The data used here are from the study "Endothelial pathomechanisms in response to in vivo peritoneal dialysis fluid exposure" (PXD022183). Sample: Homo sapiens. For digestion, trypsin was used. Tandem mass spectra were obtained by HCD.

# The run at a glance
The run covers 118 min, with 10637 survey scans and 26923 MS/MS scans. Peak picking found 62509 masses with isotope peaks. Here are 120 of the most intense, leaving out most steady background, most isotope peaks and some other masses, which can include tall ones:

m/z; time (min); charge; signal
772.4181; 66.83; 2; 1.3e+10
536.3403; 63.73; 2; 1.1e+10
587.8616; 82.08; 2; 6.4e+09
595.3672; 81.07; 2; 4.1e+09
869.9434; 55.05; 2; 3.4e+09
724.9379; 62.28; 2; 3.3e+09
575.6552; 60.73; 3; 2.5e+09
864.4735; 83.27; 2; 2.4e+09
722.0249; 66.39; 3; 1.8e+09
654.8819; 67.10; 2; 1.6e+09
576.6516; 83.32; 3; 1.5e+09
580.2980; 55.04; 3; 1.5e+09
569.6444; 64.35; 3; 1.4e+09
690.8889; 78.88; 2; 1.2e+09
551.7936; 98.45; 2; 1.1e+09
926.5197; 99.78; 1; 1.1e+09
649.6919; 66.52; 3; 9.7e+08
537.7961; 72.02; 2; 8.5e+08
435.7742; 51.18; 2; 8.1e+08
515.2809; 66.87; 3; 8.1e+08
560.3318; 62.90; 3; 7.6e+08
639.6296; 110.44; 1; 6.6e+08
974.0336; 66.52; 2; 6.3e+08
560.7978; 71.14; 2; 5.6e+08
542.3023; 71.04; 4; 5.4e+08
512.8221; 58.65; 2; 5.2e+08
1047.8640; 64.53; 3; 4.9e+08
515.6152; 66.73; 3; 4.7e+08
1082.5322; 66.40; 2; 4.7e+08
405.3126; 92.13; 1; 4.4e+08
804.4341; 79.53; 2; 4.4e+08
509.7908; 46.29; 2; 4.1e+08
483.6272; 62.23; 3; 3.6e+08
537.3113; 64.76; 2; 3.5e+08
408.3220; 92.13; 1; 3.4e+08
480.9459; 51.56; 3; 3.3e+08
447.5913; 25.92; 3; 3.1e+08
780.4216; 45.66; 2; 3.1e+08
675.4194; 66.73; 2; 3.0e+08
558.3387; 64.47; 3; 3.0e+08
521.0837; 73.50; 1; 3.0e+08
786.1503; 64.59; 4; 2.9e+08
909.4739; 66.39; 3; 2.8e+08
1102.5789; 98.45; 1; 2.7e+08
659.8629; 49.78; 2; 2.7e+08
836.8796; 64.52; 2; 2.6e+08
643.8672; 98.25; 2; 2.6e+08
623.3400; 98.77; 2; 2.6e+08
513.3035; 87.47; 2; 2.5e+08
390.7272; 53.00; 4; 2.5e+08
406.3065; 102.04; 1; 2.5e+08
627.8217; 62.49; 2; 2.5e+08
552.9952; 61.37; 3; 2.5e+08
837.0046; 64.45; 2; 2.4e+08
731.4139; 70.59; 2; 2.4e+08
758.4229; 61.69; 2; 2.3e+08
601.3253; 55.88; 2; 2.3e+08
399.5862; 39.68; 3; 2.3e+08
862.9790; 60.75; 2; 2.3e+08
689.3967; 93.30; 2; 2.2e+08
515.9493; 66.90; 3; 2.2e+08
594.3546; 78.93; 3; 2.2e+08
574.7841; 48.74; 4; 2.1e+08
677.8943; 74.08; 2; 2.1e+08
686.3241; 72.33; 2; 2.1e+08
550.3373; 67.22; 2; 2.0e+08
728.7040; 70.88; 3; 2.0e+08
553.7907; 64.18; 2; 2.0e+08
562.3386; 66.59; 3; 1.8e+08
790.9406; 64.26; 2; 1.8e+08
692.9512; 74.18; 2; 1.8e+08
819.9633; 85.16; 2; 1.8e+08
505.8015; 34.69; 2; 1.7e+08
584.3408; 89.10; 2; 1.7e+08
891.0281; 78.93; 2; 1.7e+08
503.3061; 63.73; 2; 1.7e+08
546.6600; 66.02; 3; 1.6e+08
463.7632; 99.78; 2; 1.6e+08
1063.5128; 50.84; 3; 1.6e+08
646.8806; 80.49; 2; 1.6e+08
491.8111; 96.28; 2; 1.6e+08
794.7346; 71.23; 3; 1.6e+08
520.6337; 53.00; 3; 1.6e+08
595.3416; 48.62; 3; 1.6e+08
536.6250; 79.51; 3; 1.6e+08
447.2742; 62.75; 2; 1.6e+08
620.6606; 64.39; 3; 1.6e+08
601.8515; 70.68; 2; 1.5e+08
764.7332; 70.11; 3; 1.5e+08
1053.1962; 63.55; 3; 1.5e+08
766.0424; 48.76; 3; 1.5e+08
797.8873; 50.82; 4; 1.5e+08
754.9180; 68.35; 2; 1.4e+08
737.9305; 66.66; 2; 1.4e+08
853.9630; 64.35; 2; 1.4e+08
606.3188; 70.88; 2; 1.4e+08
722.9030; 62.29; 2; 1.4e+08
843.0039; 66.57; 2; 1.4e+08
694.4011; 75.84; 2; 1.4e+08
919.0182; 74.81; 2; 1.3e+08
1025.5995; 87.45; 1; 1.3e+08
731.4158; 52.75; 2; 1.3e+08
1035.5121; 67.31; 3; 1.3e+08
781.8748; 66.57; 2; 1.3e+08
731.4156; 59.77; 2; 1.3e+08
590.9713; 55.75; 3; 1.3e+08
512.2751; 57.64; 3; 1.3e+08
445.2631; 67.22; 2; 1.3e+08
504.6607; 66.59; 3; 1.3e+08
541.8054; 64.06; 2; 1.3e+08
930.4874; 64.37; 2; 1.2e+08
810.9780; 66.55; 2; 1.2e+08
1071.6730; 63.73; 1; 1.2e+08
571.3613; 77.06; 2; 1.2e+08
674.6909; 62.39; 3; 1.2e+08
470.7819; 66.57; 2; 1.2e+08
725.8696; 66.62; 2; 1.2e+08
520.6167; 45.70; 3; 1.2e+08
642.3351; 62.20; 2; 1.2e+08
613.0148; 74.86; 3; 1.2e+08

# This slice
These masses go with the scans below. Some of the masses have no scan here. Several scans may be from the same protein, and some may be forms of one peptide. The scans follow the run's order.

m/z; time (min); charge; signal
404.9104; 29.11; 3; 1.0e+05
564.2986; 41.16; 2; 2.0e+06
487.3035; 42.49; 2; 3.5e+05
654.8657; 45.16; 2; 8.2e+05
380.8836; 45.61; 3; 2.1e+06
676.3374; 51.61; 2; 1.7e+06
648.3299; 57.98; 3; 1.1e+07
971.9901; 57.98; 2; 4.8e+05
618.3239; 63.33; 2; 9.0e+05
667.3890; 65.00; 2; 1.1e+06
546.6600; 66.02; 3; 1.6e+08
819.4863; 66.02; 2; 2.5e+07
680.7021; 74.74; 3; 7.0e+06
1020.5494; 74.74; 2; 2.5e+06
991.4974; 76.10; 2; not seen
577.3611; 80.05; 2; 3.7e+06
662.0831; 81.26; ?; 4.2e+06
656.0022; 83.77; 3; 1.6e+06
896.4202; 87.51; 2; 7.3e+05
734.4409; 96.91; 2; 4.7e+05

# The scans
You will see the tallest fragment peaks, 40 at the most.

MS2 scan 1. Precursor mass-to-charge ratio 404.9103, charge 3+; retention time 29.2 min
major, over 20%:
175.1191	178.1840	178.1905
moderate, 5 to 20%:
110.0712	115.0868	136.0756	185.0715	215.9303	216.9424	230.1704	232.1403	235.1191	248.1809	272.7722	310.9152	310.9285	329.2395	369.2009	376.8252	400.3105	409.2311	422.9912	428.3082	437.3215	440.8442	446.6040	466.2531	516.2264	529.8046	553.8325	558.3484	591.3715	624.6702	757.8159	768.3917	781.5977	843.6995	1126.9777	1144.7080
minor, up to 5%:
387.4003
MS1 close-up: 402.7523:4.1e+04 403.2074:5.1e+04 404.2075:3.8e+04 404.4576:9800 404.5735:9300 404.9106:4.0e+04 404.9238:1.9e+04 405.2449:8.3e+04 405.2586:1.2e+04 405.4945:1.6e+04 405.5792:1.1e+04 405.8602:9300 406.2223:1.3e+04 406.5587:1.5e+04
Putative peptide: (+229.16)-VVYRPHGR (prob. 99%)
Explained peaks:
175.1191 → y1 +R
232.1403 → y2 +G
369.2009 → y3 +H
466.2531 → y4 +P
329.2395 → b1 +(+229.16)-V
428.3082 → b2 +V
591.3715 → b3 +Y
768.3917 → y6-NH3
400.3105 → a2
110.0712 → Imm-H
136.0756 → Imm-Y
230.1704 → cleaved tag

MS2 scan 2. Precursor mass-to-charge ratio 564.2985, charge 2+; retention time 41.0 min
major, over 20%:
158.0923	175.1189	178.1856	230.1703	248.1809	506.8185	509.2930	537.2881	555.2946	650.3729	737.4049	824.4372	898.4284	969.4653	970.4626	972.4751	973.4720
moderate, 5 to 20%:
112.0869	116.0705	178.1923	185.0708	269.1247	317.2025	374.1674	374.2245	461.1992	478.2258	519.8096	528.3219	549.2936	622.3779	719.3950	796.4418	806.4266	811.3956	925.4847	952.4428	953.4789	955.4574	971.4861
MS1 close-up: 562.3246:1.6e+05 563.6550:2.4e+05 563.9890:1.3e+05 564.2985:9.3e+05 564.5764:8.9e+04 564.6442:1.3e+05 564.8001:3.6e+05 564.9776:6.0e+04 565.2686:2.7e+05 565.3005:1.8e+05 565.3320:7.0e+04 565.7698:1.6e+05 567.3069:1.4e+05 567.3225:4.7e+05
Putative peptide: (+229.16)-SGYLSSER (prob. 99%)
Explained peaks:
175.1189 → y1 +R
478.2258 → y4 +SSE
811.3956 → y7 +GYL
317.2025 → b1 +(+229.16)-S
374.2245 → b2 +G
537.2881 → b3 +Y
650.3729 → b4 +L
737.4049 → b5 +S
824.4372 → b6 +S
953.4789 → b7 +E
158.0923 → y1-NH3
374.1674 → y3-NH3
461.1992 → y4-NH3
719.3950 → b5-H2O
806.4266 → b6-H2O
509.2930 → a3
622.3779 → a4
796.4418 → a6
925.4847 → a7
555.2946 → precursor-H2O²⁺
112.0869 → Imm-R-NH3
230.1703 → cleaved tag

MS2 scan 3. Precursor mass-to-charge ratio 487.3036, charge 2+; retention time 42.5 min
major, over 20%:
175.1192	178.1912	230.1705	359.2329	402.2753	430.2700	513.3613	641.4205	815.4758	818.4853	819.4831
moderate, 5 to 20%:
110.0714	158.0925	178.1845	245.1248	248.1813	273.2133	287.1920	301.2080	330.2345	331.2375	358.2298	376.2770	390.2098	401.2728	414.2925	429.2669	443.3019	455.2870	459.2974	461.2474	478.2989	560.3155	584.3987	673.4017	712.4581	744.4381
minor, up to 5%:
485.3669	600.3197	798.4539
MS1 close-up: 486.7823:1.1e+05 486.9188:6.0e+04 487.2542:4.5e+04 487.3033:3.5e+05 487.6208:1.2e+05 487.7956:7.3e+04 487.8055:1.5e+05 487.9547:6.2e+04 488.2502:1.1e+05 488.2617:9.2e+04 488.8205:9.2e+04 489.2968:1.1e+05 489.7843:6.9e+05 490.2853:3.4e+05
Putative peptide: (+229.16)-ALVAGASR (prob. 99%)
Explained peaks:
175.1192 → y1 +R
390.2098 → y4 +GAS
461.2474 → y5 +A
560.3155 → y6 +V
673.4017 → y7 +L
301.2080 → b1 +(+229.16)-A
414.2925 → b2 +L
513.3613 → b3 +V
584.3987 → b4 +A
641.4205 → b5 +G
712.4581 → b6 +A
158.0925 → y1-NH3
245.1248 → y2-NH3
273.2133 → a1
485.3669 → a3
478.2989 → precursor-H2O²⁺
230.1705 → cleaved tag

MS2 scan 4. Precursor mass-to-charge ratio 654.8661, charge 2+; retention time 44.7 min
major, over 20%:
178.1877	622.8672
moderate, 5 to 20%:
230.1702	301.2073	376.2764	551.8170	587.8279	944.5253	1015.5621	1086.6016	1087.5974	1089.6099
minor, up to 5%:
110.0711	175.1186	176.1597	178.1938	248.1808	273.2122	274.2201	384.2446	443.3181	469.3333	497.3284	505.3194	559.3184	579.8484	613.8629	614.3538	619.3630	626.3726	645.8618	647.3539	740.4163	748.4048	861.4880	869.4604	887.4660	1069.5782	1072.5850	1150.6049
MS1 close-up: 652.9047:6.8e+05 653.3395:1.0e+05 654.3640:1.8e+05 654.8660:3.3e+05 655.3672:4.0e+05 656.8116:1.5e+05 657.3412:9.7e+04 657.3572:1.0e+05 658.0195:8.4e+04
Putative peptide: (+229.16)-AM(+15.99)LENEK(+229.16) (prob. 90%)
Explained peaks:
376.2764 → y1 +K(+229.16)
505.3194 → y2 +E
619.3630 → y3 +N
748.4048 → y4 +E
861.4880 → y5 +L
301.2073 → b1 +(+229.16)-A
944.5253 → y6-CH4SO
384.2446 → b2-CH4SO
497.3284 → b3-CH4SO
626.3726 → b4-CH4SO
740.4163 → b5-CH4SO
869.4604 → b6-CH4SO
273.2122 → a1
622.8672 → precursor-CH4SO²⁺
645.8618 → precursor-H2O²⁺
230.1702 → cleaved tag

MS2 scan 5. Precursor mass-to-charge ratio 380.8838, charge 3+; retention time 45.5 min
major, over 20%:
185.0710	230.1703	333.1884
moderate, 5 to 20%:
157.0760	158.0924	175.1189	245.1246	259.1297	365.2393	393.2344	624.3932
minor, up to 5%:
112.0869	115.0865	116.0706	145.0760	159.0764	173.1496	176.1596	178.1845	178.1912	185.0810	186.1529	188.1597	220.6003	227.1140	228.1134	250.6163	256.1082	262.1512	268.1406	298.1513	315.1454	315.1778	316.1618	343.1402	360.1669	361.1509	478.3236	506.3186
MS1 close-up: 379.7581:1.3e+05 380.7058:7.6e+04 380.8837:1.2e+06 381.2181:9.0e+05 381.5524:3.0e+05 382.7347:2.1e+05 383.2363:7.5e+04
Putative peptide: not identified

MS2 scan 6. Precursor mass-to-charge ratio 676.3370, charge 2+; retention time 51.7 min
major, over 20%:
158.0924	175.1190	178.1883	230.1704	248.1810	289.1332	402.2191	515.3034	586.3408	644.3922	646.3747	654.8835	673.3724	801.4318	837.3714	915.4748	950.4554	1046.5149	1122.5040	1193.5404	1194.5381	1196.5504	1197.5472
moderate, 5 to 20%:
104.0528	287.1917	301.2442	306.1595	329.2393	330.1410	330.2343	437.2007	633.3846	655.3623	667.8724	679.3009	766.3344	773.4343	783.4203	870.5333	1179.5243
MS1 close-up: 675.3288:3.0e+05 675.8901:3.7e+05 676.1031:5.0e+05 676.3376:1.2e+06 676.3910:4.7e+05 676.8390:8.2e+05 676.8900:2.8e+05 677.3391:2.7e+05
Putative peptide: (+229.16)-GDIASQNMMR (prob. 99%)
Explained peaks:
175.1190 → y1 +R
306.1595 → y2 +M
437.2007 → y3 +M
679.3009 → y5 +QN
766.3344 → y6 +S
837.3714 → y7 +A
950.4554 → y8 +I
287.1917 → b1 +(+229.16)-G
402.2191 → b2 +D
515.3034 → b3 +I
586.3408 → b4 +A
673.3724 → b5 +S
801.4318 → b6 +Q
915.4748 → b7 +N
1046.5149 → b8 +M
158.0924 → y1-NH3
289.1332 → y2-NH3
655.3623 → b5-H2O
783.4203 → b6-H2O
773.4343 → a6
330.1410 → internal SQN
104.0528 → Imm-M
230.1704 → cleaved tag

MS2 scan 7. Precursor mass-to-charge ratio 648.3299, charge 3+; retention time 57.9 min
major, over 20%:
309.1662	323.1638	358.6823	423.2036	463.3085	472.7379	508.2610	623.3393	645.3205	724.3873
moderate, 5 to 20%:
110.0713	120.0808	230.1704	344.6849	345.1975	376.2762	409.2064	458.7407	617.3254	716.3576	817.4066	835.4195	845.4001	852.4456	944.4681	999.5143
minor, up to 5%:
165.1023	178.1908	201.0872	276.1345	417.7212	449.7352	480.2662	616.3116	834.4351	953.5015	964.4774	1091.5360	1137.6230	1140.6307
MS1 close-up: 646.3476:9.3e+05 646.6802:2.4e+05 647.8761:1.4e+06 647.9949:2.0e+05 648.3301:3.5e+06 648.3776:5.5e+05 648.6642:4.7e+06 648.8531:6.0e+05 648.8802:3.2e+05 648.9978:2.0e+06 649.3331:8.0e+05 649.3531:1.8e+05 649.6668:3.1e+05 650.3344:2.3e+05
Putative peptide: (+229.16)-DYHAEVFQTC(+57.02)SK(+229.16) (prob. 99%)
Explained peaks:
376.2762 → y1 +K(+229.16)
463.3085 → y2 +S
623.3393 → y3 +C(+57.02)
724.3873 → y4 +T
852.4456 → y5 +Q
999.5143 → y6 +F
345.1975 → b1 +(+229.16)-D
508.2610 → b2 +Y
645.3205 → b3 +H
323.1638 → b3²⁺
716.3576 → b4 +A
358.6823 → b4²⁺
845.4001 → b5 +E
423.2036 → b5²⁺
944.4681 → b6 +V
472.7379 → b6²⁺
1091.5360 → b7 +F
834.4351 → y5-H2O
835.4195 → y5-NH3
417.7212 → y5-H2O²⁺
480.2662 → a2
617.3254 → a3
817.4066 → a5
201.0872 → internal AE
276.1345 → internal FQ
110.0713 → Imm-H
120.0808 → Imm-F
230.1704 → cleaved tag

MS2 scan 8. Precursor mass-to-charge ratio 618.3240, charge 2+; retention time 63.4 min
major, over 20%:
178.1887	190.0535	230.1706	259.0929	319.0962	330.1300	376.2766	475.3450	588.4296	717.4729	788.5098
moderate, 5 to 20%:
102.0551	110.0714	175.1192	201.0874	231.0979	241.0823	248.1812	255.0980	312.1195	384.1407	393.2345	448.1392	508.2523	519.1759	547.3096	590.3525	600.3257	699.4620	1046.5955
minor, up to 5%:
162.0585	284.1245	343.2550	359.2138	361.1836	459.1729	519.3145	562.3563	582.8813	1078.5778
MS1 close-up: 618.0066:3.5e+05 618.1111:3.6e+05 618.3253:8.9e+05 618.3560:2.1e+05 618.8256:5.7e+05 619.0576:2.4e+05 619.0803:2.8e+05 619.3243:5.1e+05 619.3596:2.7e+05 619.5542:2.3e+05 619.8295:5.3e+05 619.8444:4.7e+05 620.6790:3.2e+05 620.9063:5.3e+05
Putative peptide: (+42.01)-M(+15.99)EEAELVK(+229.16) (prob. 99%)
Explained peaks:
376.2766 → y1 +K(+229.16)
475.3450 → y2 +V
588.4296 → y3 +L
717.4729 → y4 +E
788.5098 → y5 +A
1046.5955 → y7 +EE
190.0535 → b1 +(+42.01)-M(+15.99)
319.0962 → b2 +E
448.1392 → b3 +E
519.1759 → b4 +A
699.4620 → y4-H2O
255.0980 → b2-CH4SO
384.1407 → b3-CH4SO
162.0585 → a1
201.0874 → internal EA
231.0979 → internal EE-CO
241.0823 → internal EE-H2O
259.0929 → internal EE
312.1195 → internal EEA-H2O
330.1300 → internal EEA
459.1729 → internal EEAE
102.0551 → Imm-E
230.1706 → cleaved tag

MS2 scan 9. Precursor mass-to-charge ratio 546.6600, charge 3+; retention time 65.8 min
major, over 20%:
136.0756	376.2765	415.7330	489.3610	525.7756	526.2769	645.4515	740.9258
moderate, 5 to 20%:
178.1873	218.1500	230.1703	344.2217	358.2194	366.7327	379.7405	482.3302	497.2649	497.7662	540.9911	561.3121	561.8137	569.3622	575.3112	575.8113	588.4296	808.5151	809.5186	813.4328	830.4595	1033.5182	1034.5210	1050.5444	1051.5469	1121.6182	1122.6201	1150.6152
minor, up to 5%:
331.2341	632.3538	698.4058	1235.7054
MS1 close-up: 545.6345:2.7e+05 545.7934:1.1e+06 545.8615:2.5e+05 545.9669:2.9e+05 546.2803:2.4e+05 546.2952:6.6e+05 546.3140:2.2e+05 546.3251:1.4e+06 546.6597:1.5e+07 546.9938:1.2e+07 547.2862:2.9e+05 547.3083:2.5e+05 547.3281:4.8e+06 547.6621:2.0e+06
Putative peptide: (+229.16)-RLSEDYGVLK(+229.16) (prob. 99%)
Explained peaks:
376.2765 → y1 +K(+229.16)
489.3610 → y2 +L
588.4296 → y3 +V
645.4515 → y4 +G
808.5151 → y5 +Y
358.2194 → b4²⁺
830.4595 → b5 +D
415.7330 → b5²⁺
497.2649 → b6²⁺ +Y
1050.5444 → b7 +G
525.7756 → b7²⁺
575.3112 → b8²⁺ +V
561.3121 → y8-H2O²⁺
482.3302 → b2-NH3
569.3622 → b3-NH3
698.4058 → b4-NH3
813.4328 → b5-NH3
1033.5182 → b7-NH3
136.0756 → Imm-Y
230.1703 → cleaved tag
809.5186 → y5 iso1

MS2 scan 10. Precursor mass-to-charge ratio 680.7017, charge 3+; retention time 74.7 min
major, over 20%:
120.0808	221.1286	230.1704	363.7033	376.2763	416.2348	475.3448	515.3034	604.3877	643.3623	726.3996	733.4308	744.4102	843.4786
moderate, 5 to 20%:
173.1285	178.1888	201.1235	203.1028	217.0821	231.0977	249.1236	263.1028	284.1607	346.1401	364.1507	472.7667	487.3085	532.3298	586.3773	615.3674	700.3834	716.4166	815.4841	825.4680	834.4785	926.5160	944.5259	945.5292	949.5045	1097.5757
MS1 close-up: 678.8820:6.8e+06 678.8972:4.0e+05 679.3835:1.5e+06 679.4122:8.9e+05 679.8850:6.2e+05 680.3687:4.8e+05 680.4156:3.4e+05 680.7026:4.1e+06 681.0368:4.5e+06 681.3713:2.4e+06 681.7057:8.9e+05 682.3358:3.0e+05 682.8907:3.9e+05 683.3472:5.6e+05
Putative peptide: (+229.16)-GEVQTVTFDTEEVK(+229.16) (prob. 99%)
Explained peaks:
376.2763 → y1 +K(+229.16)
475.3448 → y2 +V
604.3877 → y3 +E
733.4308 → y4 +E
834.4785 → y5 +T
949.5045 → y6 +D
416.2348 → b2 +(+229.16)-GE
515.3034 → b3 +V
643.3623 → b4 +Q
744.4102 → b5 +T
843.4786 → b6 +V
944.5259 → b7 +T
586.3773 → y3-H2O
726.3996 → b5-H2O
825.4680 → b6-H2O
926.5160 → b7-H2O
487.3085 → a3
615.3674 → a4
716.4166 → a5
815.4841 → a6
173.1285 → internal TV-CO
201.1235 → internal TV
203.1028 → internal TE-CO
217.0821 → internal DT
221.1286 → internal TF-CO
231.0977 → internal TE
249.1236 → internal TF
263.1028 → internal FD
346.1401 → internal TFD-H2O
364.1507 → internal TFD
120.0808 → Imm-F
230.1704 → cleaved tag
945.5292 → b7 iso1

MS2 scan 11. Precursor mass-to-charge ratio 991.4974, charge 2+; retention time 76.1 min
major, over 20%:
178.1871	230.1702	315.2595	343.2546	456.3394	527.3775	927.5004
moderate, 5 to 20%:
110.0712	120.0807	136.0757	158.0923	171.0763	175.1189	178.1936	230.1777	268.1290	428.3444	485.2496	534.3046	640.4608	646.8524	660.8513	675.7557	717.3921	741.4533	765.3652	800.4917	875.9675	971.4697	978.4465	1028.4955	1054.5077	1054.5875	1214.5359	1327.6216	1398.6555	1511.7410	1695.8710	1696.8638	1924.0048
Putative peptide: (+229.16)-ILALC(+57.02)M(+15.99)GNHELYM(+15.99)R (prob. 99%)
Explained peaks:
175.1189 → y1 +R
978.4465 → y7
343.2546 → b1 +(+229.16)-I
456.3394 → b2 +L
527.3775 → b3 +A
640.4608 → b4 +L
800.4917 → b5 +C(+57.02)
158.0923 → y1-NH3
534.3046 → y4-CH4SO
971.4697 → y8-CH4SO
1054.5875 → b8-CH4SO
315.2595 → a1
428.3444 → a2
110.0712 → Imm-H
136.0757 → Imm-Y
230.1702 → cleaved tag

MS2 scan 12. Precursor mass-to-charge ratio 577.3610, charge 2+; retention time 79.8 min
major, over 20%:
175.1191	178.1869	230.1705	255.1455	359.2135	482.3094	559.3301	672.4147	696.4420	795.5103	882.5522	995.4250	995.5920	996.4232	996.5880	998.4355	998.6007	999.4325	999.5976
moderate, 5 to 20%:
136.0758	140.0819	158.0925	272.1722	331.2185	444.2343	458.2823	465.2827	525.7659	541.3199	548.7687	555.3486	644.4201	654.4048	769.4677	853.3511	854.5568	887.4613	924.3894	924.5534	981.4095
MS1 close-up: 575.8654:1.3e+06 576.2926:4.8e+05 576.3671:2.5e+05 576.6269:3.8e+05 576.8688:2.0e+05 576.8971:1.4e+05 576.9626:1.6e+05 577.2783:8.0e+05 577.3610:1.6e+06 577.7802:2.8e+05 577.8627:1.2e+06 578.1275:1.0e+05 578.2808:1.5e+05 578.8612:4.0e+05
Putative peptide: (+229.16)-EVTLPLPR (prob. 99%)
Explained peaks:
175.1191 → y1 +R
272.1722 → y2 +P
482.3094 → y4 +PL
696.4420 → y6 +TL
795.5103 → y7 +V
359.2135 → b1 +(+229.16)-E
458.2823 → b2 +V
559.3301 → b3 +T
672.4147 → b4 +L
769.4677 → b5 +P
882.5522 → b6 +L
158.0925 → y1-NH3
255.1455 → y2-NH3
465.2827 → y4-NH3
541.3199 → b3-H2O
654.4048 → b4-H2O
331.2185 → a1
644.4201 → a4
854.5568 → a6
230.1705 → cleaved tag

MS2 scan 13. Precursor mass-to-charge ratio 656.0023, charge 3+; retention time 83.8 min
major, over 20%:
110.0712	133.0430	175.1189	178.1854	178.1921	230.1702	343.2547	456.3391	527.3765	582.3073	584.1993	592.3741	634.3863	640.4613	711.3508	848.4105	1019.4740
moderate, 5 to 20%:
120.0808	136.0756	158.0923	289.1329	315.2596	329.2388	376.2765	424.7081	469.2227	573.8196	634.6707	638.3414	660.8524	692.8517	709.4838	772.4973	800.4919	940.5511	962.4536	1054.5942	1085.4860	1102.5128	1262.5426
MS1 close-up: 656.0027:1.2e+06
Compared with scan 11, the neutral mass is about 16.00 Da lighter. The peaks in common include that scan's b1, b2, b3, b4, b5 and y1. Shifted by that mass: that scan's y7 to 962.4536.
Putative peptide: (+229.16)-ILALC(+57.02)M(+15.99)GNHELYMR (prob. 99%)
Explained peaks:
175.1189 → y1 +R
469.2227 → y3 +YM
582.3073 → y4 +L
711.3508 → y5 +E
848.4105 → y6 +H
424.7081 → y6²⁺
962.4536 → y7 +N
1019.4740 → y8 +G
343.2547 → b1 +(+229.16)-I
456.3391 → b2 +L
527.3765 → b3 +A
640.4613 → b4 +L
800.4919 → b5 +C(+57.02)
692.8517 → b10²⁺
158.0923 → y1-NH3
289.1329 → y2-NH3
1102.5128 → y9-CH4SO
1262.5426 → y10-CH4SO
940.5511 → b7-CH4SO
1054.5942 → b8-CH4SO
315.2596 → a1
772.4973 → a5
634.6707 → precursor-CH4SO³⁺
110.0712 → Imm-H
133.0430 → Imm-C(cam)
136.0756 → Imm-Y
230.1702 → cleaved tag

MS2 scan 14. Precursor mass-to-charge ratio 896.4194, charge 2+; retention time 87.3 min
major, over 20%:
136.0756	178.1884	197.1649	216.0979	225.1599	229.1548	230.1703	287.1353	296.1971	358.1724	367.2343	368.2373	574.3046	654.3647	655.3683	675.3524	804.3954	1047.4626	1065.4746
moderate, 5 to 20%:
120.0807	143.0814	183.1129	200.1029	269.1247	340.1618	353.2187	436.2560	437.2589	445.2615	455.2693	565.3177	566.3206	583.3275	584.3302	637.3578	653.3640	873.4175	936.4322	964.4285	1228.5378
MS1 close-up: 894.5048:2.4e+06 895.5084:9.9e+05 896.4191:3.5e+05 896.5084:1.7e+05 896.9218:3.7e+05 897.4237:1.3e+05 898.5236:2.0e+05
Putative peptide: (+229.16)-SQETEC(+57.02)TYFSTPL (prob. 99%)
Explained peaks:
229.1548 → y2 +PL
445.2615 → b2 +(+229.16)-SQ
574.3046 → b3 +E
675.3524 → b4 +T
804.3954 → b5 +E
964.4285 → b6 +C(+57.02)
1065.4746 → b7 +T
1228.5378 → b8 +Y
1047.4626 → b7-H2O
936.4322 → a6
120.0807 → Imm-F
136.0756 → Imm-Y
230.1703 → cleaved tag

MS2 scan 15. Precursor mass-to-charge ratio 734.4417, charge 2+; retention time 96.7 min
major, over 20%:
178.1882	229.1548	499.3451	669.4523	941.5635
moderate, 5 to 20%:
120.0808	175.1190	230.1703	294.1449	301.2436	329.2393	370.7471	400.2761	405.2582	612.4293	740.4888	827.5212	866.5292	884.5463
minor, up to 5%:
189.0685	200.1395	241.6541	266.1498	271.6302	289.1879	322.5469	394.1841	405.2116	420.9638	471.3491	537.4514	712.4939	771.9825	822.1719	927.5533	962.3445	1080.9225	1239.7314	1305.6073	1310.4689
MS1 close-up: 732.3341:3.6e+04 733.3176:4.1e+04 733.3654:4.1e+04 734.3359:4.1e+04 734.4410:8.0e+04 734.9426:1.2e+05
Putative peptide: (+229.16)-VAVLGASGGIGQPL (prob. 99%)
Explained peaks:
229.1548 → y2 +PL
329.2393 → b1 +(+229.16)-V
400.2761 → b2 +A
499.3451 → b3 +V
612.4293 → b4 +L
669.4523 → b5 +G
740.4888 → b6 +A
827.5212 → b7 +S
884.5463 → b8 +G
941.5635 → b9 +G
1239.7314 → b12 +IGQ
866.5292 → b8-H2O
301.2436 → a1
471.3491 → a3
712.4939 → a6
230.1703 → cleaved tag

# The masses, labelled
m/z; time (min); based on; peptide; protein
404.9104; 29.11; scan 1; (+229.16)-VVYRPHGR; COL12A1
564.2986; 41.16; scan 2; (+229.16)-SGYLSSER; EZR
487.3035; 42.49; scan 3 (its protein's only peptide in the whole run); (+229.16)-ALVAGASR; TAP2 (rests on one peptide)
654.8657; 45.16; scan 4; (+229.16)-AM(+15.99)LENEK(+229.16); MSN
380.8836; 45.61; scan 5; unknown; -
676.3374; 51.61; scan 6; (+229.16)-GDIASQNMMR; COL12A1
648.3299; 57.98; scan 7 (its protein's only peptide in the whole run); (+229.16)-DYHAEVFQTC(+57.02)SK(+229.16); ECHDC3 (rests on one peptide)
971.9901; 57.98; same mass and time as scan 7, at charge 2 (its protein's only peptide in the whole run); (+229.16)-DYHAEVFQTC(+57.02)SK(+229.16); ECHDC3 (rests on one peptide)
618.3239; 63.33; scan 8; (+42.01)-M(+15.99)EEAELVK(+229.16); PALMD
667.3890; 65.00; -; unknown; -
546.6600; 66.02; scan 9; (+229.16)-RLSEDYGVLK(+229.16); PRDX2
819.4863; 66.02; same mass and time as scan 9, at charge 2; (+229.16)-RLSEDYGVLK(+229.16); PRDX2
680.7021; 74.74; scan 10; (+229.16)-GEVQTVTFDTEEVK(+229.16); COL12A1
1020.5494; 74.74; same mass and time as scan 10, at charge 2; (+229.16)-GEVQTVTFDTEEVK(+229.16); COL12A1
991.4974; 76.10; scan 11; (+229.16)-ILALC(+57.02)M(+15.99)GNHELYM(+15.99)R; MSN (or a close relative)
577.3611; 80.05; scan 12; (+229.16)-EVTLPLPR; COL12A1
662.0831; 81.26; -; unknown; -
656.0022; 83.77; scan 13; (+229.16)-ILALC(+57.02)M(+15.99)GNHELYMR; MSN (or a close relative)
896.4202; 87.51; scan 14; (+229.16)-SQETEC(+57.02)TYFSTPL; MDH2
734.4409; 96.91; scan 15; (+229.16)-VAVLGASGGIGQPL; MDH2

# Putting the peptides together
- Scans 1, 6, 10 and 12: 4 peptides of Collagen alpha-1(XII) chain (COL12A1, Q99715). These scans cover residues 1028-1035, 1561-1568, 2628-2641 and 2896-2905 of its 3063 residues.
- Scans 4, 11 and 13: 2 peptides of Moesin (MSN, P26038). These scans cover residues 280-293 and 321-327 of its 577 residues. 1 of the peptides could also come from a close relative.
- Scans 14 and 15: 2 peptides of Malate dehydrogenase, mitochondrial (MDH2, P40926). These scans cover residues 27-40 and 280-292 of its 338 residues.